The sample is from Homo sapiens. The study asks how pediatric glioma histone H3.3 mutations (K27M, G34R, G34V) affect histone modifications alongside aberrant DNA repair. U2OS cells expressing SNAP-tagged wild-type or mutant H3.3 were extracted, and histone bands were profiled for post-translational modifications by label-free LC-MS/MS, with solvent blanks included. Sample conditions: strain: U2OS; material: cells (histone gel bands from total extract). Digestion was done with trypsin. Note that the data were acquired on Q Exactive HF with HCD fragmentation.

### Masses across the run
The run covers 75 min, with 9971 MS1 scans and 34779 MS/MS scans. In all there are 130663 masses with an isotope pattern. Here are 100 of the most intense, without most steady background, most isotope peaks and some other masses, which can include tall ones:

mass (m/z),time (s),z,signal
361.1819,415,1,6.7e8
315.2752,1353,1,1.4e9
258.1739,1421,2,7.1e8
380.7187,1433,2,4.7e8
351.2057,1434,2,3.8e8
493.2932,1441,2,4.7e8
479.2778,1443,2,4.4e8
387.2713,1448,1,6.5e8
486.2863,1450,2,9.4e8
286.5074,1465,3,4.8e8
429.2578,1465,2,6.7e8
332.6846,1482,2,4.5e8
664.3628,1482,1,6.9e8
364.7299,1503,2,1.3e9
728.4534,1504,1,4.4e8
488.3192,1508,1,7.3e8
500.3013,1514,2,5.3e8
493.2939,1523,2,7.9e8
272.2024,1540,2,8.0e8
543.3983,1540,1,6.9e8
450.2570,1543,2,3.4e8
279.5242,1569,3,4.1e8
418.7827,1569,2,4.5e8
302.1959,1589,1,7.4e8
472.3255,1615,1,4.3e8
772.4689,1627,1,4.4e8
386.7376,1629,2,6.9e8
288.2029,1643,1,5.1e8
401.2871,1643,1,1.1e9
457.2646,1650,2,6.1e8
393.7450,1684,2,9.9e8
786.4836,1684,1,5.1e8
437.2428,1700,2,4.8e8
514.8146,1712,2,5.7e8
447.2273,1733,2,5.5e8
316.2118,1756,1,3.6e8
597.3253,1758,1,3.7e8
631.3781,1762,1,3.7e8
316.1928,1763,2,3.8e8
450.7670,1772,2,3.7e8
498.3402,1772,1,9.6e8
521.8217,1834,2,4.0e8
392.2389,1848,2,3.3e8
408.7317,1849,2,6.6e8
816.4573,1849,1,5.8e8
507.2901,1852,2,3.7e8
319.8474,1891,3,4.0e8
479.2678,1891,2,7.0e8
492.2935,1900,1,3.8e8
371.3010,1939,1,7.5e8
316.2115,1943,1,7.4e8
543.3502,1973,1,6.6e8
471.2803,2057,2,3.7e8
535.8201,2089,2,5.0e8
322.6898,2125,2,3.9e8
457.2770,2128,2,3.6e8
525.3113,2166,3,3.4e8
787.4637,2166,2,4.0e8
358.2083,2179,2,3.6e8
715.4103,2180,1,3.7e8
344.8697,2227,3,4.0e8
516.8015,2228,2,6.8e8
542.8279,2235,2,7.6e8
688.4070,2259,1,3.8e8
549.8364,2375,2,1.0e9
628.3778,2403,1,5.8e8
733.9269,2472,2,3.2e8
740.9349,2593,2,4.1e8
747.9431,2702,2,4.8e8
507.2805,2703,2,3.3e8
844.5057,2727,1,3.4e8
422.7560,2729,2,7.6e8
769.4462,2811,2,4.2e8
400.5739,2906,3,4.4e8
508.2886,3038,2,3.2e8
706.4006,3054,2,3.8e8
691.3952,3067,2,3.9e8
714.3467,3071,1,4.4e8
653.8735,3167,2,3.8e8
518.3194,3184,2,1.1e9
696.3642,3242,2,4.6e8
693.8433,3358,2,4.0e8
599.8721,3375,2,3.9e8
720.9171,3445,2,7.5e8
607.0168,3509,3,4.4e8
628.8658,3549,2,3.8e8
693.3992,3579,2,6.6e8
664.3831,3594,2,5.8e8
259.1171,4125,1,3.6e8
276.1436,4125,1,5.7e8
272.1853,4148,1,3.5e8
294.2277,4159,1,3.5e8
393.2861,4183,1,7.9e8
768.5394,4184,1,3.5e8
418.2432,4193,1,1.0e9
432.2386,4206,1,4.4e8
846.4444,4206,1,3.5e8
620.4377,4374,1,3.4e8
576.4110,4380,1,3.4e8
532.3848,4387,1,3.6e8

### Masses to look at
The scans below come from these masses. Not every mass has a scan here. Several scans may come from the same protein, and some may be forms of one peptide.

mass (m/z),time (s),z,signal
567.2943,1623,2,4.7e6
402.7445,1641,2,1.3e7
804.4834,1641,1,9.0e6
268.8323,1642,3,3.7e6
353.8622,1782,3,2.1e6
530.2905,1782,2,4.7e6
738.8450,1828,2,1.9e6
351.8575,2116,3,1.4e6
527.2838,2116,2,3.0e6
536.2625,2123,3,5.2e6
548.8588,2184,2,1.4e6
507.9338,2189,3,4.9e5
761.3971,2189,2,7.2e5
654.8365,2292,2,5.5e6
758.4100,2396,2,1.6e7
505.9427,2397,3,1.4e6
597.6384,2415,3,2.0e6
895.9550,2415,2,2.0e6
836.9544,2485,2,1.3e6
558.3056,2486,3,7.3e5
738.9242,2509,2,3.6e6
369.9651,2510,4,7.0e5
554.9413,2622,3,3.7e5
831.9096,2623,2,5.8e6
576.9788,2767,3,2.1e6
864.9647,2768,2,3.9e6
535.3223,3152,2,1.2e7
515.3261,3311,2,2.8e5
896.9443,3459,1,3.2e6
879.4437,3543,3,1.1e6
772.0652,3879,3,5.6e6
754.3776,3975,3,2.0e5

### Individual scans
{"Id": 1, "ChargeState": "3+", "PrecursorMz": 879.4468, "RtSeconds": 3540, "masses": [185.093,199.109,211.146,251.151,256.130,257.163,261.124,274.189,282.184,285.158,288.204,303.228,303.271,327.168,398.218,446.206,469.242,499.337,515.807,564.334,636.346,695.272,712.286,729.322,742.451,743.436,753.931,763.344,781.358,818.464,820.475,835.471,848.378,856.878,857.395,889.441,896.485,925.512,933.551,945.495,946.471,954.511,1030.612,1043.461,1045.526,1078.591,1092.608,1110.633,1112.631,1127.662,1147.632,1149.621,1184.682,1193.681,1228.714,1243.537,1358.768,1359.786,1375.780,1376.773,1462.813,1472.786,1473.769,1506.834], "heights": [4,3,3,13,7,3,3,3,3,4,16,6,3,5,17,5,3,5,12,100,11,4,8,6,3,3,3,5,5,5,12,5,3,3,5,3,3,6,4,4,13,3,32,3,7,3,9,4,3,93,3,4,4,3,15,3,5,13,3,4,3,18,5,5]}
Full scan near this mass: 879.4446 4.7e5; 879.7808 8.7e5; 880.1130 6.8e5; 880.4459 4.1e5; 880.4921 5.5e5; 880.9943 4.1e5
Fragment matches: 274.189: y2, 636.346: y5, 820.475: y6, 933.551: y7, 1030.612: y8, 515.807: y8++, 1127.662: y9, 564.334: y9++, 1228.714: y10, 1375.780: y11, 1462.813: y12, 954.511: y16++, 285.158: b3, 729.322: b7, 1110.633: y9-NH3, 1358.768: y11-NH3, 945.495: y16-H2O++, 712.286: b7-NH3, 1043.461: b10-NH3, 1243.537: b12-H2O, 257.163: a3, 199.109: TP internal, 211.146: PI internal, 261.124: PY internal, 446.206: PYAN internal, 1376.773: y11 13C
Possible peptides: {"GNIDNNTPYANSFTPPIK(prop)AQYVR": "90%"}
Protein: EGF-like repeat and discoidin I-like domain-containing protein 3 (EDIL3, O43854)

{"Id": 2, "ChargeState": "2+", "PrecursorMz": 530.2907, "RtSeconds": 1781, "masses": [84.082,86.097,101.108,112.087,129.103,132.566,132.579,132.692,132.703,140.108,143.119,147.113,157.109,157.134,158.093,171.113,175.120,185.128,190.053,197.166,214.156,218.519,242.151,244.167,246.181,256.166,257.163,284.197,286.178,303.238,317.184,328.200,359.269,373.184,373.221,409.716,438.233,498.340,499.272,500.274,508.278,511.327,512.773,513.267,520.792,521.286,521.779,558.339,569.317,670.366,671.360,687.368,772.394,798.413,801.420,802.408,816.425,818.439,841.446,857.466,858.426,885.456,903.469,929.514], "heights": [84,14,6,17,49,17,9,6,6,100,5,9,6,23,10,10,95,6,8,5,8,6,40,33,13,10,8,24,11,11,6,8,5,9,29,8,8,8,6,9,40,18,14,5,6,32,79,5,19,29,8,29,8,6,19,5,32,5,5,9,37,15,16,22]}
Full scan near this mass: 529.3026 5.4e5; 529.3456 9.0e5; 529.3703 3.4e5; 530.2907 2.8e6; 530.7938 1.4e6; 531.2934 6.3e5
Fragment matches: 175.120: y1, 373.221: y3, 818.439: y7, 409.716: y7++, 438.233: y8++, 242.151: b2, 373.184: b3, 687.368: b6, 885.456: b8, 157.109: y1-H2O, 158.093: y1-NH3, 569.317: y5-NH3, 670.366: y6-NH3, 858.426: y8-NH3, 157.134: a1, 214.156: a2, 857.466: a8, 521.286: precursor-H2O++, 521.779: precursor-NH3++, 112.087: immonium R-NH3
Possible peptides: {"K(prop)GMTGRPTR": "90%"}
Protein: Cytosol aminopeptidase (LAP3, P28838)

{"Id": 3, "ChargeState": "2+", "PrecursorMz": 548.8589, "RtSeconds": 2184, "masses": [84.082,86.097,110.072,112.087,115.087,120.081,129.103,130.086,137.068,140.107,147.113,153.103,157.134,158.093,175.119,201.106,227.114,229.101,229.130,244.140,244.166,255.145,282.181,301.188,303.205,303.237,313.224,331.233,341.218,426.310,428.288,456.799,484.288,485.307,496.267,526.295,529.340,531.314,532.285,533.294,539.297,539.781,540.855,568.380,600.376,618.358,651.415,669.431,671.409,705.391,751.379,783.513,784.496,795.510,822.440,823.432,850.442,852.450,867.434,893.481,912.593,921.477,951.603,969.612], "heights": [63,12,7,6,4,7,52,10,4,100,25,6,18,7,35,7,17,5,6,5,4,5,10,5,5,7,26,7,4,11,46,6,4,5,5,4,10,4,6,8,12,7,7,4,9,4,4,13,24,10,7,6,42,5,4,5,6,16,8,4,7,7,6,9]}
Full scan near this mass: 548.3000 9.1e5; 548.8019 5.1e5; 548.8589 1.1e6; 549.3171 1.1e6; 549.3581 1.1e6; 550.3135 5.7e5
Fragment matches: no ion series assigned
Possible peptides: not identified

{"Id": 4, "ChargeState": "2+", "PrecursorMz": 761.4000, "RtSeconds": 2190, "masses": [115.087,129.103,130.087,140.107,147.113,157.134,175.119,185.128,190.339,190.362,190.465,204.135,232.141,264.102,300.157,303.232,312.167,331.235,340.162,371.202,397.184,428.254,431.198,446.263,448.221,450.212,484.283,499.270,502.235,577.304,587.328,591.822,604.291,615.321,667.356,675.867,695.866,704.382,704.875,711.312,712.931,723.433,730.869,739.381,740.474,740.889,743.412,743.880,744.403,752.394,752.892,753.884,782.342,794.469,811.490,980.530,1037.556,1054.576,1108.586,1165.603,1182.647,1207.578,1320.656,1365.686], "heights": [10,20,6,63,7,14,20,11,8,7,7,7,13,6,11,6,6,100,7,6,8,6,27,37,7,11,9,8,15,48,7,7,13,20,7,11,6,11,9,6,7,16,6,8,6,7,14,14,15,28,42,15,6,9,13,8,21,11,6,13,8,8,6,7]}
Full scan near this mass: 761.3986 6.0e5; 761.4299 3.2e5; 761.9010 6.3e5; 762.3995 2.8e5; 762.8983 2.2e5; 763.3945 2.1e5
Fragment matches: 175.119: y1, 232.141: y2, 811.490: y8, 1054.576: y11, 1182.647: y13, 591.822: y13++, 675.867: y15++, 704.382: y16++, 340.162: b5, 397.184: b6, 711.312: b10, 782.342: b11, 723.433: y7-NH3, 794.469: y8-NH3, 980.530: y10-NH3, 1037.556: y11-NH3, 1108.586: y12-NH3, 1165.603: y13-NH3, 667.356: y15-NH3++, 695.866: y16-NH3++, 450.212: b7-H2O, 312.167: a5, 752.394: precursor-H2O++, 752.892: precursor-NH3++
Possible peptides: {"GGGPAGAGGEAPAALRGR": "99%"}
Protein: Exosome complex component MTR3 (EXOSC6, Q5RKV6)

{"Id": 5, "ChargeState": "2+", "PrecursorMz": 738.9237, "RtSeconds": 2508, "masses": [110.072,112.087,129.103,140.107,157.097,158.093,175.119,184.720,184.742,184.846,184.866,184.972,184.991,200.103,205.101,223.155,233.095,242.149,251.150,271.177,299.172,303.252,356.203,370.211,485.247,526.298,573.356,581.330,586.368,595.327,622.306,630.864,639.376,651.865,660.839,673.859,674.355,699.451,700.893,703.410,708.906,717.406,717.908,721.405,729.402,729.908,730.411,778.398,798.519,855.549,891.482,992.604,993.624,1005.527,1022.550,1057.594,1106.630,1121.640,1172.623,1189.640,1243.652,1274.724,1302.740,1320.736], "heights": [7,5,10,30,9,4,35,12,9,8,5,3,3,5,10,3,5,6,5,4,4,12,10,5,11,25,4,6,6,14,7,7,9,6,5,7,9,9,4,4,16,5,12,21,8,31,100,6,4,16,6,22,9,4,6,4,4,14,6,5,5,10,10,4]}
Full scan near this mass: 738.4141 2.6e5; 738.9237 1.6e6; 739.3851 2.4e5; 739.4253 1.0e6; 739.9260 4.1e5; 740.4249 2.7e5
Fragment matches: 175.119: y1, 586.368: y5, 699.451: y6, 798.519: y7, 855.549: y8, 992.604: y9, 1121.640: y10, 639.376: y11++, 703.410: y12++, 200.103: b2, 356.203: b3, 485.247: b4, 622.306: b5, 778.398: b7, 891.482: b8, 1005.527: b10, 1189.640: b11, 595.327: b11++, 1302.740: b12, 651.865: b12++, 158.093: y1-NH3, 271.177: y2-NH3, 630.864: y11-NH3++, 1172.623: b11-NH3, 729.908: precursor-H2O++, 730.411: precursor-NH3++, 129.103: GV-CO internal, 157.097: GV internal, 242.149: GK(prop) internal, 299.172: GGK(prop) internal, 110.072: immonium H, 112.087: immonium R-NH3
Possible peptides: {"AQREHGVLGGK(prop)LR": "90%"}
Protein: Putative hydrolase DDAH2 (DDAH2, O95865)

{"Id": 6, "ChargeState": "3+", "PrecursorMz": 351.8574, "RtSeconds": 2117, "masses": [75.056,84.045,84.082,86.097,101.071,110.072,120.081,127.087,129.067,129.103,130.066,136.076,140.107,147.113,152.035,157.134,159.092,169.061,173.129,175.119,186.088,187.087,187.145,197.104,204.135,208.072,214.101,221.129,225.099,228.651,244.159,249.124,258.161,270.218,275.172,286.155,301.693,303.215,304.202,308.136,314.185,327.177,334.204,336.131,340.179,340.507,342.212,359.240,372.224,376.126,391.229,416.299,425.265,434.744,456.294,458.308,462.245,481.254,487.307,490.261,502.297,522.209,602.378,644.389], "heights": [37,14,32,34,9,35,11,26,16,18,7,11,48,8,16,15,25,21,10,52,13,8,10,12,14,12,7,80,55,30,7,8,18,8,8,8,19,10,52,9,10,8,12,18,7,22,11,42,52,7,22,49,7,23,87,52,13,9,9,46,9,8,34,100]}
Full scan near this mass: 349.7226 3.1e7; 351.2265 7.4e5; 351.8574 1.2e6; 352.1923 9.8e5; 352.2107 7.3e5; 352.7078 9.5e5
Fragment matches: 175.119: y1, 359.240: y2, 458.308: y3, 644.389: y4, 391.229: y5++, 434.744: y6++, 186.088: b2, 342.212: y2-NH3, 314.185: y4-NH3++, 490.261: y7-NH3++, 169.061: b2-NH3, 84.045: immonium Q-NH3, 101.071: immonium Q, 110.072: immonium H, 159.092: immonium W
Possible peptides: {"GQSHWVK(prop)R": "90%"}
Protein: Nucleoporin SEH1 (SEH1L, Q96EE3)

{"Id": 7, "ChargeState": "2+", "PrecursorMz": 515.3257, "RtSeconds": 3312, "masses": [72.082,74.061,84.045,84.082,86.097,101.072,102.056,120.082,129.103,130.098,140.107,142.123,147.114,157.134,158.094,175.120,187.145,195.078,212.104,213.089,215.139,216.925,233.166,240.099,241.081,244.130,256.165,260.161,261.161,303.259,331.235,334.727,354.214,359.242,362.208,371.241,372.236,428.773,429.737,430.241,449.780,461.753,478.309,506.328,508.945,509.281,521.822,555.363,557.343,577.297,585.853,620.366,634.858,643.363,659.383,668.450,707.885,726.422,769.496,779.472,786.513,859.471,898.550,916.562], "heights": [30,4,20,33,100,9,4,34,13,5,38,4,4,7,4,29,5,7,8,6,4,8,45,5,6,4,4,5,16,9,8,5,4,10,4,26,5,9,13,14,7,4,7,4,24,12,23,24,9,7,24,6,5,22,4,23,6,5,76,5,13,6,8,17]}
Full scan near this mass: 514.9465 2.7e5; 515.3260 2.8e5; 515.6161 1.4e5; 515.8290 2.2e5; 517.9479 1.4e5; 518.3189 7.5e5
Fragment matches: 175.120: y1, 371.241: y3, 555.363: y4, 668.450: y5, 334.727: y5++, 769.496: y6, 916.562: y7, 261.161: b2, 362.208: b3, 158.094: y1-NH3, 354.214: y3-NH3, 898.550: y7-H2O, 449.780: y7-H2O++, 233.166: a2, 506.328: precursor-H2O++, 187.145: TL-CO internal, 215.139: TL internal, 72.082: immonium V, 74.061: immonium T, 86.097: immonium L/I, 120.082: immonium F
Possible peptides: {"IFTLK(prop)PVR": "90%"}
Protein: Nucleoporin SEH1 (SEH1L, Q96EE3)

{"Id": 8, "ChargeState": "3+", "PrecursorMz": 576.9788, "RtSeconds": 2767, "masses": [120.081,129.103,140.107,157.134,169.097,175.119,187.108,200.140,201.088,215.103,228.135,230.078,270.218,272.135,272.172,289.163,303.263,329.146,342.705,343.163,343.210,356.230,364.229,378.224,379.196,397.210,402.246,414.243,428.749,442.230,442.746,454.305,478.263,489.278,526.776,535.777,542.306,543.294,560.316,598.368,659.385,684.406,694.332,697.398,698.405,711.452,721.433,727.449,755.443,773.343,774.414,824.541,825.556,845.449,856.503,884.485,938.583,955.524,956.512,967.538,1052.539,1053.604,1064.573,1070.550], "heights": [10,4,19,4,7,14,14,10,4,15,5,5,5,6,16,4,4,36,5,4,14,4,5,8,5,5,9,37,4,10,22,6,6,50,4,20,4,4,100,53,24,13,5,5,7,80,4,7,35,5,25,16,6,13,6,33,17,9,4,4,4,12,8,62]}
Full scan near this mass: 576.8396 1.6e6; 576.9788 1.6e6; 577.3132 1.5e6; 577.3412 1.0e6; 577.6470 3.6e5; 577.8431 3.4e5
Fragment matches: 175.119: y1, 289.163: y2, 402.246: y3, 489.278: y4, 560.316: y5, 659.385: y6, 774.414: y7, 845.449: y8, 684.406: b5, 342.705: b5++, 755.443: b6, 378.224: b6++, 884.485: b7, 442.746: b7++, 955.524: b8, 478.263: b8++, 1070.550: b9, 535.777: b9++, 272.135: y2-NH3, 542.306: y5-H2O, 543.294: y5-NH3, 379.196: y7-NH3++, 1052.539: b9-H2O, 526.776: b9-H2O++, 157.134: a1, 270.218: a2, 727.449: a6, 187.108: DV-CO internal, 200.140: LN-CO internal, 201.088: AE internal, 215.103: DV internal, 228.135: LN internal
Possible peptides: {"K(prop)LRETAEADVASLNR": "85%"}
Protein: a variant or close relative of Tropomyosin alpha-1 chain (TPM1, P09493)

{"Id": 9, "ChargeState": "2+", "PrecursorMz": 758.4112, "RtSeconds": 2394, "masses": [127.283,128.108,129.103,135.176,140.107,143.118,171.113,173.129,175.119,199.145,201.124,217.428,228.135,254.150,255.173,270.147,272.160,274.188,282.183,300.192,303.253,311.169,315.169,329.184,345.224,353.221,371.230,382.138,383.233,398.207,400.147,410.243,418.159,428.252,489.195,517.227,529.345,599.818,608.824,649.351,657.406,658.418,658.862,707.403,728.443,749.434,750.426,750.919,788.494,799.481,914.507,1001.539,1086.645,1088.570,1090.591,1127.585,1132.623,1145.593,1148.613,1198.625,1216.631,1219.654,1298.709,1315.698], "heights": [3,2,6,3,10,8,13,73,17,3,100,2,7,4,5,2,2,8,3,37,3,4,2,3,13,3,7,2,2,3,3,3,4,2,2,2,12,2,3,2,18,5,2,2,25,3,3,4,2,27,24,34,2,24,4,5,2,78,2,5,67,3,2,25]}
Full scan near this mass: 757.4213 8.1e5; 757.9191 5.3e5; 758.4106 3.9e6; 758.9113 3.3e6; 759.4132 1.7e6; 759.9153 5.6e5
Fragment matches: 175.119: y1, 274.188: y2, 345.224: y3, 529.345: y4, 657.406: y5, 728.443: y6, 799.481: y7, 914.507: y8, 1001.539: y9, 1088.570: y10, 1145.593: y11, 1216.631: y12, 608.824: y12++, 1315.698: y13, 201.124: b2, 300.192: b3, 371.230: b4, 428.252: b5, 1127.585: y11-H2O, 1198.625: y12-H2O, 599.818: y12-H2O++, 649.351: y13-H2O++, 282.183: b3-H2O, 353.221: b4-H2O, 410.243: b5-H2O, 173.129: a2, 143.118: VA-CO internal, 171.113: VA internal, 199.145: VV internal, 228.135: VAG internal, 315.169: VAGS internal
Possible peptides: {"TVVAGSSDAAQK(prop)AVR": "90%"}
Protein: Putative hydrolase DDAH2 (DDAH2, O95865)

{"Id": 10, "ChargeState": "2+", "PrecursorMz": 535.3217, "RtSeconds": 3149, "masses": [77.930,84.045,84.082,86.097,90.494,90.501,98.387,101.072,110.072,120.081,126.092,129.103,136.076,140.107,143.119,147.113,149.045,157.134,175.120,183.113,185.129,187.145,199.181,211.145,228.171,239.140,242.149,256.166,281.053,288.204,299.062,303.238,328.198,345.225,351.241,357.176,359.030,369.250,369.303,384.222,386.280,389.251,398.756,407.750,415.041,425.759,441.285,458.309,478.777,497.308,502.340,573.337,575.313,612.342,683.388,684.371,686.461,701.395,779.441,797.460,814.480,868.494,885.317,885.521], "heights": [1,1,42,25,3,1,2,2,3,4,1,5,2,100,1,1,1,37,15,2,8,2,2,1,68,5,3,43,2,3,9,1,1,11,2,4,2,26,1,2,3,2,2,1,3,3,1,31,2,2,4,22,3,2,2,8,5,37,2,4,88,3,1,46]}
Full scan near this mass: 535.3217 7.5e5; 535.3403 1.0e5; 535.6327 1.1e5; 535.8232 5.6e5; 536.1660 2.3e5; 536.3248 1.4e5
Fragment matches: 175.120: y1, 288.204: y2, 345.225: y3, 458.309: y4, 573.337: y5, 701.395: y6, 814.480: y7, 885.521: y8, 256.166: b2, 369.250: b3, 497.308: b4, 612.342: b5, 328.198: y3-NH3, 441.285: y4-NH3, 683.388: y6-H2O, 684.371: y6-NH3, 797.460: y7-NH3, 868.494: y8-NH3, 239.140: b2-NH3, 351.241: b3-H2O, 157.134: a1, 228.171: a2, 185.129: AL internal, 242.149: LQ internal, 357.176: LQD internal, 84.045: immonium Q-NH3, 86.097: immonium L/I, 101.072: immonium Q
Possible peptides: {"K(prop)ALQDLGLR": "85%", "(prop)-KALQDLGLR": "5%"}
The site of the modification is ambiguous.
Protein: Putative hydrolase DDAH2 (DDAH2, O95865)

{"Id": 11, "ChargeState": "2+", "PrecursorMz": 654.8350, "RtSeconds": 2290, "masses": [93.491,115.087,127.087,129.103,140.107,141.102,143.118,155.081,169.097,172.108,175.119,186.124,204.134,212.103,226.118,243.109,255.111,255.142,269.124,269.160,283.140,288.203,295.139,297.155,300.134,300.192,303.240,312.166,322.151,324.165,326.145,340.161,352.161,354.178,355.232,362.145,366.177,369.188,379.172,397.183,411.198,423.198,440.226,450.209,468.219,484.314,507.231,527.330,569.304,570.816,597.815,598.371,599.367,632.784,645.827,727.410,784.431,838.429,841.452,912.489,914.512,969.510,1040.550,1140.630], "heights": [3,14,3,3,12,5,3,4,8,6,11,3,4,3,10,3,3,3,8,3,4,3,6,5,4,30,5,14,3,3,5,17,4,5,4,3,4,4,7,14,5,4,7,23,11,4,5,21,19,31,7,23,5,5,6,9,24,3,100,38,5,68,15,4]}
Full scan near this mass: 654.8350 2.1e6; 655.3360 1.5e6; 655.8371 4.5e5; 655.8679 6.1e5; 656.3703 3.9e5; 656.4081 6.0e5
Relative to scan 4, this peptide measures about 213.13 Da lighter. Shared peaks include scan 4's b5, b6 and y1. Moved by the same mass, divided by the ion's charge: that scan's y8 to 598.371 (y6 here), y11 to 841.452 (y9 here), y13 to 969.510 (y11 here), y15++ to 569.304 (y13++ here), y16++ to 597.815 (y14++ here).
Fragment matches: 175.119: y1, 288.203: y2, 527.330: y5, 598.371: y6, 727.410: y7, 784.431: y8, 841.452: y9, 912.489: y10, 969.510: y11, 1040.550: y12, 569.304: y13++, 597.815: y14++, 269.124: b4, 340.161: b5, 397.183: b6, 468.219: b7, 322.151: b5-H2O, 379.172: b6-H2O, 450.209: b7-H2O, 507.231: b8-H2O, 312.166: a5, 369.188: a6, 440.226: a7, 645.827: precursor-H2O++, 127.087: GP-CO internal, 141.102: PA-CO internal, 155.081: GP internal, 169.097: PA internal, 212.103: GGP internal, 226.118: GPA internal, 243.109: GAGG internal, 283.140: GGPA internal, 297.155: PAGA internal, 354.178: PAGAG internal, 411.198: PAGAGG internal
Possible peptides: {"GGGPAGAGGEAPAALR": "99%"}
Protein: Exosome complex component MTR3 (EXOSC6, Q5RKV6)

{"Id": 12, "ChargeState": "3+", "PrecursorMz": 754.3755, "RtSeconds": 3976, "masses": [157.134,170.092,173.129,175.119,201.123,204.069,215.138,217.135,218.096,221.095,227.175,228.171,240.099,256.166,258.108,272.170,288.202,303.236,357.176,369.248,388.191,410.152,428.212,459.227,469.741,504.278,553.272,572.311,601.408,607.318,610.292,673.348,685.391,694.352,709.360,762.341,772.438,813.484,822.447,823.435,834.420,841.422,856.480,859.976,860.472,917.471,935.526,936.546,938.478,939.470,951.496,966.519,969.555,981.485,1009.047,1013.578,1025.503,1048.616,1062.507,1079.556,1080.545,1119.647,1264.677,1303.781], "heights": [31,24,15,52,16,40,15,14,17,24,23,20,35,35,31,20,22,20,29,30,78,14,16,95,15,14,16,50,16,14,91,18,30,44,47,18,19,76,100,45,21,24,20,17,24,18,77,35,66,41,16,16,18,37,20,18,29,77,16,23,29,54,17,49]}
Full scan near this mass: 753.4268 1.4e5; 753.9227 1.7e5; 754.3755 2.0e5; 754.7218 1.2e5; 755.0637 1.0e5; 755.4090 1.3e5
Fragment matches: 175.119: y1, 272.170: y2, 607.318: y5, 694.352: y6, 841.422: y7, 938.478: y8, 469.741: y8++, 1025.503: y9
Possible peptides: {"LGFGSFVDK(prop)DISPFSYTAPR with an M+1 precursor": "40%"}
Protein: Integrin beta-5 (ITGB5, P18084), if the peptide is right

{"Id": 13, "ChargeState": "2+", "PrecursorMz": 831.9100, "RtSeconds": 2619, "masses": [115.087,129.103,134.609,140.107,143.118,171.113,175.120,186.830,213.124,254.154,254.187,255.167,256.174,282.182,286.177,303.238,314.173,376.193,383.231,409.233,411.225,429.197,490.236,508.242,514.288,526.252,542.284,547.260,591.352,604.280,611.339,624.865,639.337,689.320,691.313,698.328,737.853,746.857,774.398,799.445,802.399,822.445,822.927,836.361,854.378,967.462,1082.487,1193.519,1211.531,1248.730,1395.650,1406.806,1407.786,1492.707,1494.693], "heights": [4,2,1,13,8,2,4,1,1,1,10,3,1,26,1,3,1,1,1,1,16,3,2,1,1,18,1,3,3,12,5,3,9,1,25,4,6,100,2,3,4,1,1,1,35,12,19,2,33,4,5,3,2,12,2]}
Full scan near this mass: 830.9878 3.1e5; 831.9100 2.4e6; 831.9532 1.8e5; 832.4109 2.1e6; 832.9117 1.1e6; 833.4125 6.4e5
Fragment matches: 175.120: y1, 376.193: y4, 490.236: y6, 547.260: y7, 604.280: y8, 691.313: y9, 854.378: y10, 967.462: y11, 1082.487: y12, 1211.531: y13, 1395.650: y14, 698.328: y14++, 1492.707: y15, 746.857: y15++, 171.113: b2, 836.361: y10-H2O, 1193.519: y13-H2O, 689.320: y14-H2O++, 737.853: y15-H2O++, 143.118: a2, 254.187: PK(prop)-CO internal, 282.182: PK(prop) internal, 286.177: K(prop)E-CO internal, 314.173: K(prop)E internal, 411.225: PK(prop)E internal, 429.197: K(prop)ED internal, 526.252: PK(prop)ED internal, 542.284: K(prop)EDI internal, 639.337: PK(prop)EDI internal, 802.399: PK(prop)EDIY internal
Possible peptides: {"AVPK(prop)EDIYSGGGGGGSR": "90%"}
Protein: Heterogeneous nuclear ribonucleoprotein A0 (HNRNPA0, Q13151)

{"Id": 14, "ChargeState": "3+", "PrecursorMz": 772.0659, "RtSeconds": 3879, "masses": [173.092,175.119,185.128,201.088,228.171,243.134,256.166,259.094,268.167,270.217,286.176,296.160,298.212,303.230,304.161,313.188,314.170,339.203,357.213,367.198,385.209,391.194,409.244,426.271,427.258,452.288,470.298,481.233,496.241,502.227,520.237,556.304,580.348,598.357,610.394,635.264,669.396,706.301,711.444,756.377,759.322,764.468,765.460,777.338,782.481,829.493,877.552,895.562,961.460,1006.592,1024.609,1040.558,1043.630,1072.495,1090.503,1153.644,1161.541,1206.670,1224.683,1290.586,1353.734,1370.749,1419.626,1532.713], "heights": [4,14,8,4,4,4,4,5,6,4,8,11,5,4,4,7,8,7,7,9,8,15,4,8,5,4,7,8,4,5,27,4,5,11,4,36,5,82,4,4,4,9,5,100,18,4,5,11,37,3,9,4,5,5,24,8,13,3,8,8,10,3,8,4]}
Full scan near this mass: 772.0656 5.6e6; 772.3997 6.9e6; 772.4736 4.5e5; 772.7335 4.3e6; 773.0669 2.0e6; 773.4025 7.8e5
Fragment matches: 175.119: y1, 304.161: y2, 391.194: y3, 520.237: y4, 635.264: y5, 706.301: y6, 777.338: y7, 961.460: y8, 481.233: y8++, 1090.503: y9, 1161.541: y10, 1290.586: y11, 1419.626: y12, 1532.713: y13, 185.128: b2, 286.176: b3, 357.213: b4, 470.298: b5, 598.357: b6, 782.481: b7, 895.562: b8, 1024.609: b9, 1153.644: b10, 1224.683: b11, 1353.734: b12, 502.227: y4-H2O, 759.322: y7-H2O, 1072.495: y9-H2O, 268.167: b3-H2O, 339.203: b4-H2O, 452.288: b5-H2O, 580.348: b6-H2O, 764.468: b7-H2O, 877.552: b8-H2O, 1006.592: b9-H2O, 1206.670: b11-H2O, 173.092: AT internal, 201.088: EA internal, 228.171: K(prop)A-CO internal, 243.134: LE internal, 256.166: K(prop)A internal, 259.094: EE internal, 270.217: K(prop)L-CO internal, 296.160: EK(prop)-H2O internal, 298.212: K(prop)L internal, 313.188: QK(prop) internal, 314.170: EK(prop) internal, 367.198: AEK(prop)-H2O internal, 385.209: AEK(prop) internal, 409.244: K(prop)LE-H2O internal, 426.271: LQK(prop) internal, 427.258: K(prop)LE internal
Possible peptides: {"LATALQK(prop)LEEAEK(prop)AADESER": "90%"}
Protein: Tropomyosin alpha-1 chain (TPM1, P09493) (or a close relative)

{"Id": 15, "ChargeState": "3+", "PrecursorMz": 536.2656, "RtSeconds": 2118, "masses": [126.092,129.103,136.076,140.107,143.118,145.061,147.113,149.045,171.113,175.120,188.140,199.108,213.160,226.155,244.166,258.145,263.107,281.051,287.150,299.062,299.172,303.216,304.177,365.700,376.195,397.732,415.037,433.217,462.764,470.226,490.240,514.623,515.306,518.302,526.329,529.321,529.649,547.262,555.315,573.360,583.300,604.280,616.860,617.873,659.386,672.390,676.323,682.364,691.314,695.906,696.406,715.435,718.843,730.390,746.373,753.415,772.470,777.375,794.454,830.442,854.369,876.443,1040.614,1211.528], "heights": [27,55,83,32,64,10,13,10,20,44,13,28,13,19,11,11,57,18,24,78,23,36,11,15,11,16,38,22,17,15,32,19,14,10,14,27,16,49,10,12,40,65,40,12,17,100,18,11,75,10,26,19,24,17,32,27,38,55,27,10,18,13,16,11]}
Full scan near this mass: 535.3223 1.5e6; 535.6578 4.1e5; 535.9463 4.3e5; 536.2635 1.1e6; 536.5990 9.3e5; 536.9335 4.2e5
Relative to scan 13, this peptide measures about 56.03 Da lighter. Shared peaks include that scan's y1, y4, y6, y7, y8, y9, y10 and y13. Shifted by that mass, divided by the ion's charge: that scan's y15++ to 718.843.
Fragment matches: 175.120: y1, 376.195: y4, 433.217: y5, 490.240: y6, 547.262: y7, 604.280: y8, 691.314: y9, 854.369: y10, 1211.528: y13, 718.843: y15++, 171.113: b2, 753.415: b7, 143.118: a2, 470.226: PKED internal, 746.373: PKEDIY internal, 136.076: immonium Y
Possible peptides: {"AVPKEDIYSGGGGGGSR": "99%"}
Protein: Heterogeneous nuclear ribonucleoprotein A0 (HNRNPA0, Q13151)

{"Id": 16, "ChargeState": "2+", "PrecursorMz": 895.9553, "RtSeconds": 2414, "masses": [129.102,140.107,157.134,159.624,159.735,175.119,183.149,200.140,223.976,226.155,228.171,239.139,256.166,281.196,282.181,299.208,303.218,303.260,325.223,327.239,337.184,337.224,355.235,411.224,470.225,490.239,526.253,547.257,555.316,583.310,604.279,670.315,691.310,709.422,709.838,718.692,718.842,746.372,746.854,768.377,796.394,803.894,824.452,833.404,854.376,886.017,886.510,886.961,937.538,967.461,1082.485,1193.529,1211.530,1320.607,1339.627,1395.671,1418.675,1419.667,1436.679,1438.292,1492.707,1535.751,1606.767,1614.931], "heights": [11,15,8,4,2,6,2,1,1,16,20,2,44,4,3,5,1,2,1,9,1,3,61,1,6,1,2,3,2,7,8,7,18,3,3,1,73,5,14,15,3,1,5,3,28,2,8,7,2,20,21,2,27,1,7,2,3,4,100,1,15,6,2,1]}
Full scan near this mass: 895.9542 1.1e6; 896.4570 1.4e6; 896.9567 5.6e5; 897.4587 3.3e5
Relative to scan 13, this peptide measures about 128.09 Da heavier. Shared peaks include that scan's y6, y7, y8, y9, y10, y11, y12 and y13.
Fragment matches: 175.119: y1, 490.239: y6, 547.257: y7, 604.279: y8, 691.310: y9, 854.376: y10, 967.461: y11, 1082.485: y12, 1211.530: y13, 1339.627: y14, 670.315: y14++, 1436.679: y15, 718.842: y15++, 1535.751: y16, 768.377: y16++, 803.894: y17++, 256.166: b2, 355.235: b3, 709.422: b6, 824.452: b7, 937.538: b8, 1193.529: y13-H2O, 1418.675: y15-H2O, 709.838: y15-H2O++, 239.139: b2-NH3, 337.224: b3-H2O, 157.134: a1, 228.171: a2, 327.239: a3, 226.155: PK internal, 325.223: VPK internal, 470.225: PKED internal, 583.310: PKEDI internal, 746.372: PKEDIY internal, 1419.667: y15-H2O 13C
Possible peptides: {"K(prop)AVPKEDIYSGGGGGGSR": "85%"}
Protein: Heterogeneous nuclear ribonucleoprotein A0 (HNRNPA0, Q13151)

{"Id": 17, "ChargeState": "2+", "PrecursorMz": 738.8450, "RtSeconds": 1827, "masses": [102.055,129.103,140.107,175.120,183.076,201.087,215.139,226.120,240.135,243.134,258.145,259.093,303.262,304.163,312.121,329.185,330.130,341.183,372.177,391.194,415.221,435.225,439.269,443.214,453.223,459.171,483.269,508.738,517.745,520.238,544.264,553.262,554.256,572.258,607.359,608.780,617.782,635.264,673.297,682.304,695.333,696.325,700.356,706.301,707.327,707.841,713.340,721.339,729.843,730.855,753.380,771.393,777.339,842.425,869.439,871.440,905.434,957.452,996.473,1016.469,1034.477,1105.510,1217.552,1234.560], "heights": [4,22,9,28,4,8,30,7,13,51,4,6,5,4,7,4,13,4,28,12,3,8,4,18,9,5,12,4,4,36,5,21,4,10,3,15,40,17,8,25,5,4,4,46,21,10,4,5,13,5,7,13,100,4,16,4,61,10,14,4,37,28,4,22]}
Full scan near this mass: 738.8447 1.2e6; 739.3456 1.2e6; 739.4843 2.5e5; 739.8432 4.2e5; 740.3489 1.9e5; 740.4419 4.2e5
Compared with scan 14, this peptide measures about 837.50 Da lighter. Recurring here: that scan's y1, y2, y3, y4, y5, y6 and y7.
Fragment matches: 175.120: y1, 304.163: y2, 391.194: y3, 520.238: y4, 635.264: y5, 706.301: y6, 777.339: y7, 905.434: y8, 453.223: y8++, 1034.477: y9, 517.745: y9++, 1105.510: y10, 553.262: y10++, 1234.560: y11, 617.782: y11++, 682.304: y12++, 243.134: b2, 372.177: b3, 443.214: b4, 572.258: b5, 700.356: b6, 771.393: b7, 842.425: b8, 957.452: b9, 1016.469: y9-H2O, 508.738: y9-H2O++, 608.780: y11-H2O++, 673.297: y12-H2O++, 753.380: b7-H2O, 215.139: a2, 415.221: a4, 544.264: a5, 729.843: precursor-H2O++, 183.076: EA-H2O internal, 201.087: EA internal, 240.135: EK-H2O internal, 258.145: EK internal, 259.093: EE internal, 312.121: EEA-H2O internal, 329.185: AEK internal, 330.130: EEA internal, 459.171: EEAE internal, 102.055: immonium E
Possible peptides: {"LEEAEKAADESER": "99%"}
Protein: Tropomyosin alpha-1 chain (TPM1, P09493) (or a close relative)

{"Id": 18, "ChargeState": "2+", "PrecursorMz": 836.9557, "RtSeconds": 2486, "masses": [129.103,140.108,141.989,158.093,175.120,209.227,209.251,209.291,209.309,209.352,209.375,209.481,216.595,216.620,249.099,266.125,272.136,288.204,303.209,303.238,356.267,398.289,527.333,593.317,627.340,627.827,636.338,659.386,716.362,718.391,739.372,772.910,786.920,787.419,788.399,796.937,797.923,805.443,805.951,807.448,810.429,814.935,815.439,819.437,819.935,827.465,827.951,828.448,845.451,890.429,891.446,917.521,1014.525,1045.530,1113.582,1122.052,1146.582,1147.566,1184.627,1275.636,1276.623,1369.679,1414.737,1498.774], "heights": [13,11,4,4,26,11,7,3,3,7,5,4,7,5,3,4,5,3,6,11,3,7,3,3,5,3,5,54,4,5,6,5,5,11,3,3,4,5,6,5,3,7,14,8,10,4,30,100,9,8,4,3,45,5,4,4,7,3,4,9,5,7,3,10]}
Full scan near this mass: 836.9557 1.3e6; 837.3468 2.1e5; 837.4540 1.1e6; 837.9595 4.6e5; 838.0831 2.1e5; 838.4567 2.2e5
Compared with scan 8, this peptide measures about 56.02 Da lighter. Recurring here: that scan's y1, y6 and y8. Moved by the same mass: that scan's b9 to 1014.525.
Fragment matches: 175.120: y1, 659.386: y6, 845.451: y8, 1045.530: y10, 1146.582: y11, 1275.636: y12, 716.362: y13++, 772.910: y14++, 398.289: b3, 527.333: b4, 828.448: b7, 1014.525: b9, 1113.582: b10, 1184.627: b11, 636.338: b12++, 1498.774: b14, 158.093: y1-NH3, 272.136: y2-NH3, 627.340: b12-H2O++, 627.827: b12-NH3++, 827.951: precursor-H2O++
Possible peptides: {"KLRETAEADVASLNR": "99%"}
Protein: a variant or close relative of Tropomyosin alpha-1 chain (TPM1, P09493)

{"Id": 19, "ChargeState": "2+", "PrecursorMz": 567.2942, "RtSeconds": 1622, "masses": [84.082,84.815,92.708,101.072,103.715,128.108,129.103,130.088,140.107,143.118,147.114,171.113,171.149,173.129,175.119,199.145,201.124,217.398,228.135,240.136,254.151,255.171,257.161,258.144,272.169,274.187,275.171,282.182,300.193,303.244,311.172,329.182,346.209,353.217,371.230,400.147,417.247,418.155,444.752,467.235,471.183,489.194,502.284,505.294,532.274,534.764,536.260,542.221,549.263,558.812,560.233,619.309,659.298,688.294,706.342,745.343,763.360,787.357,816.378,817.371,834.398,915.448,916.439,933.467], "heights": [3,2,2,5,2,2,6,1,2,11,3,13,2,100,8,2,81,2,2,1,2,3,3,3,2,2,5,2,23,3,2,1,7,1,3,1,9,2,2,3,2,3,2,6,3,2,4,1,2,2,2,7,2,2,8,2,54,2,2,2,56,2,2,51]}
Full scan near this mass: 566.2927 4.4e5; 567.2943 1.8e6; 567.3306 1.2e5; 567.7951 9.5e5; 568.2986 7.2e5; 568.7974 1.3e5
Relative to scan 9, this peptide measures about 382.23 Da lighter. The peaks in common include scan 9's b2, b3 and b4. Moved by the same mass: that scan's y4 to 147.114 (y1 here), y5 to 275.171 (y2 here), y6 to 346.209 (y3 here), y7 to 417.247 (y4 here), y8 to 532.274 (y5 here).
Fragment matches: 147.114: y1, 275.171: y2, 346.209: y3, 417.247: y4, 532.274: y5, 619.309: y6, 706.342: y7, 763.360: y8, 834.398: y9, 933.467: y10, 467.235: y10++, 201.124: b2, 300.193: b3, 371.230: b4, 129.103: y1-H2O, 130.088: y1-NH3, 257.161: y2-H2O, 258.144: y2-NH3, 329.182: y3-NH3, 745.343: y8-H2O, 817.371: y9-NH3, 915.448: y10-H2O, 916.439: y10-NH3, 282.182: b3-H2O, 353.217: b4-H2O, 173.129: a2, 143.118: VA-CO internal, 171.113: VA internal, 171.149: VV-CO internal, 199.145: VV internal, 228.135: VAG internal, 84.082: immonium K-NH3, 101.072: immonium Q
Possible peptides: {"TVVAGSSDAAQK": "99%"}
Protein: Putative hydrolase DDAH2 (DDAH2, O95865)

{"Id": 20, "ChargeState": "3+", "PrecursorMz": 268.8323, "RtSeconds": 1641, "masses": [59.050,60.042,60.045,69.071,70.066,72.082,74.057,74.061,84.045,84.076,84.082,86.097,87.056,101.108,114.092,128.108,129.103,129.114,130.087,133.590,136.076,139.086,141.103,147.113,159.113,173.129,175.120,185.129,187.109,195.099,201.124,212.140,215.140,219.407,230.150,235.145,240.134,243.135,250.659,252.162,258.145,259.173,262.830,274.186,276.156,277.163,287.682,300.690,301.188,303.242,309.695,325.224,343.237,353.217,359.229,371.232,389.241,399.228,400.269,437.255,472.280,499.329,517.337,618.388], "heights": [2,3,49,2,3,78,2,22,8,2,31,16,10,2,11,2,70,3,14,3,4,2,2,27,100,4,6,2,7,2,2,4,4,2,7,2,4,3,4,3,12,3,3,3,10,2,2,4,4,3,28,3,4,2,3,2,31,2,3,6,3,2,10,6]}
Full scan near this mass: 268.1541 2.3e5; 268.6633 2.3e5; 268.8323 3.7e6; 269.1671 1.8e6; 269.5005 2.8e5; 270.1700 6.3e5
Fragment matches: 147.113: y1, 74.061: y1++, 276.156: y2, 389.241: y3, 517.337: y4, 259.173: y4++, 618.388: y5, 309.695: y5++, 359.229: y6++, 187.109: b2, 129.103: y1-H2O, 130.087: y1-NH3, 258.145: y2-H2O, 371.232: y3-H2O, 499.329: y4-H2O, 250.659: y4-NH3++, 300.690: y5-H2O++, 399.228: b4-NH3, 60.045: a1, 159.113: a2, 262.830: precursor-H2O+++, 173.129: VT-CO internal, 201.124: VT internal, 212.140: TK-H2O internal, 215.140: LE-CO internal, 230.150: TK internal, 243.135: LE internal, 325.224: TKL-H2O internal, 343.237: TKL internal, 472.280: TKLE internal, 72.082: immonium V, 84.045: immonium E-H2O, 84.082: immonium K-NH3, 86.097: immonium L/I, 101.108: immonium K
Possible peptides: {"SVTKLEK": "99%"}
Protein: Tropomyosin alpha-1 chain (TPM1, P09493)

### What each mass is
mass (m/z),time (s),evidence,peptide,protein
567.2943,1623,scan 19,TVVAGSSDAAQK,DDAH2
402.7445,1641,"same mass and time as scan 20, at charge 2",SVTKLEK,TPM1
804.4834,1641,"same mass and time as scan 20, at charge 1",SVTKLEK,TPM1
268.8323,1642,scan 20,SVTKLEK,TPM1
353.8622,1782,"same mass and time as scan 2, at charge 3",K(prop)GMTGRPTR,LAP3
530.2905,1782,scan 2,K(prop)GMTGRPTR,LAP3
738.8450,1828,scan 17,LEEAEKAADESER,TPM1 (or a close relative)
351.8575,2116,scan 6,GQSHWVK(prop)R,SEH1L
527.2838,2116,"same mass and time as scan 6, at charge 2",GQSHWVK(prop)R,SEH1L
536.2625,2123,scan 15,AVPKEDIYSGGGGGGSR,HNRNPA0
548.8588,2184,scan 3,unlabelled,-
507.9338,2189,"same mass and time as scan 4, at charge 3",GGGPAGAGGEAPAALRGR,EXOSC6
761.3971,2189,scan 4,GGGPAGAGGEAPAALRGR,EXOSC6
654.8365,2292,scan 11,GGGPAGAGGEAPAALR,EXOSC6
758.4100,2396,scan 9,TVVAGSSDAAQK(prop)AVR,DDAH2
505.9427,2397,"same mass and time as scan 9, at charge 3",TVVAGSSDAAQK(prop)AVR,DDAH2
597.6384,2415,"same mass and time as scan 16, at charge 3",K(prop)AVPKEDIYSGGGGGGSR,HNRNPA0
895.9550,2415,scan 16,K(prop)AVPKEDIYSGGGGGGSR,HNRNPA0
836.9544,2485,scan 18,KLRETAEADVASLNR,a variant or close relative of TPM1
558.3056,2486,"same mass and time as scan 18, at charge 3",KLRETAEADVASLNR,a variant or close relative of TPM1
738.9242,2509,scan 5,AQREHGVLGGK(prop)LR,DDAH2
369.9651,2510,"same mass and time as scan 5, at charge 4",AQREHGVLGGK(prop)LR,DDAH2
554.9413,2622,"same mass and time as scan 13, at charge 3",AVPK(prop)EDIYSGGGGGGSR,HNRNPA0
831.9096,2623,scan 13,AVPK(prop)EDIYSGGGGGGSR,HNRNPA0
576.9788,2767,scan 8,K(prop)LRETAEADVASLNR,a variant or close relative of TPM1
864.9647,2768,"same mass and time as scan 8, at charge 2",K(prop)LRETAEADVASLNR,a variant or close relative of TPM1
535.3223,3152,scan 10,K(prop)ALQDLGLR (site uncertain),DDAH2
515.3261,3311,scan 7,IFTLK(prop)PVR,SEH1L
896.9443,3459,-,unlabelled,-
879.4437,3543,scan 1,GNIDNNTPYANSFTPPIK(prop)AQYVR,EDIL3
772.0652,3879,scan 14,LATALQK(prop)LEEAEK(prop)AADESER,TPM1 (or a close relative)
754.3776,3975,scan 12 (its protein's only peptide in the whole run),LGFGSFVDK(prop)DISPFSYTAPR with an M+1 precursor (only a guess),"ITGB5, if the peptide is right (rests on one peptide)"

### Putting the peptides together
- Scans 4 and 11: 2 peptides of Exosome complex component MTR3 (EXOSC6, Q5RKV6). These scans cover residues 78-95 of its 272 residues.
- Scans 5, 9, 10 and 19: 4 peptides of Putative hydrolase DDAH2 (DDAH2, O95865). These scans cover residues 41-53, 105-113 and 183-197 of its 285 residues.
- Scans 6 and 7: 2 peptides of Nucleoporin SEH1 (SEH1L, Q96EE3). These scans cover residues 99-106 and 247-254 of its 360 residues.
- Scans 8, 14, 17, 18 and 20: 4 peptides of Tropomyosin alpha-1 chain (TPM1, P09493) or of its close relatives.
- Scans 13, 15 and 16: 2 peptides of Heterogeneous nuclear ribonucleoprotein A0 (HNRNPA0, Q13151). These scans cover residues 172-189 of its 305 residues.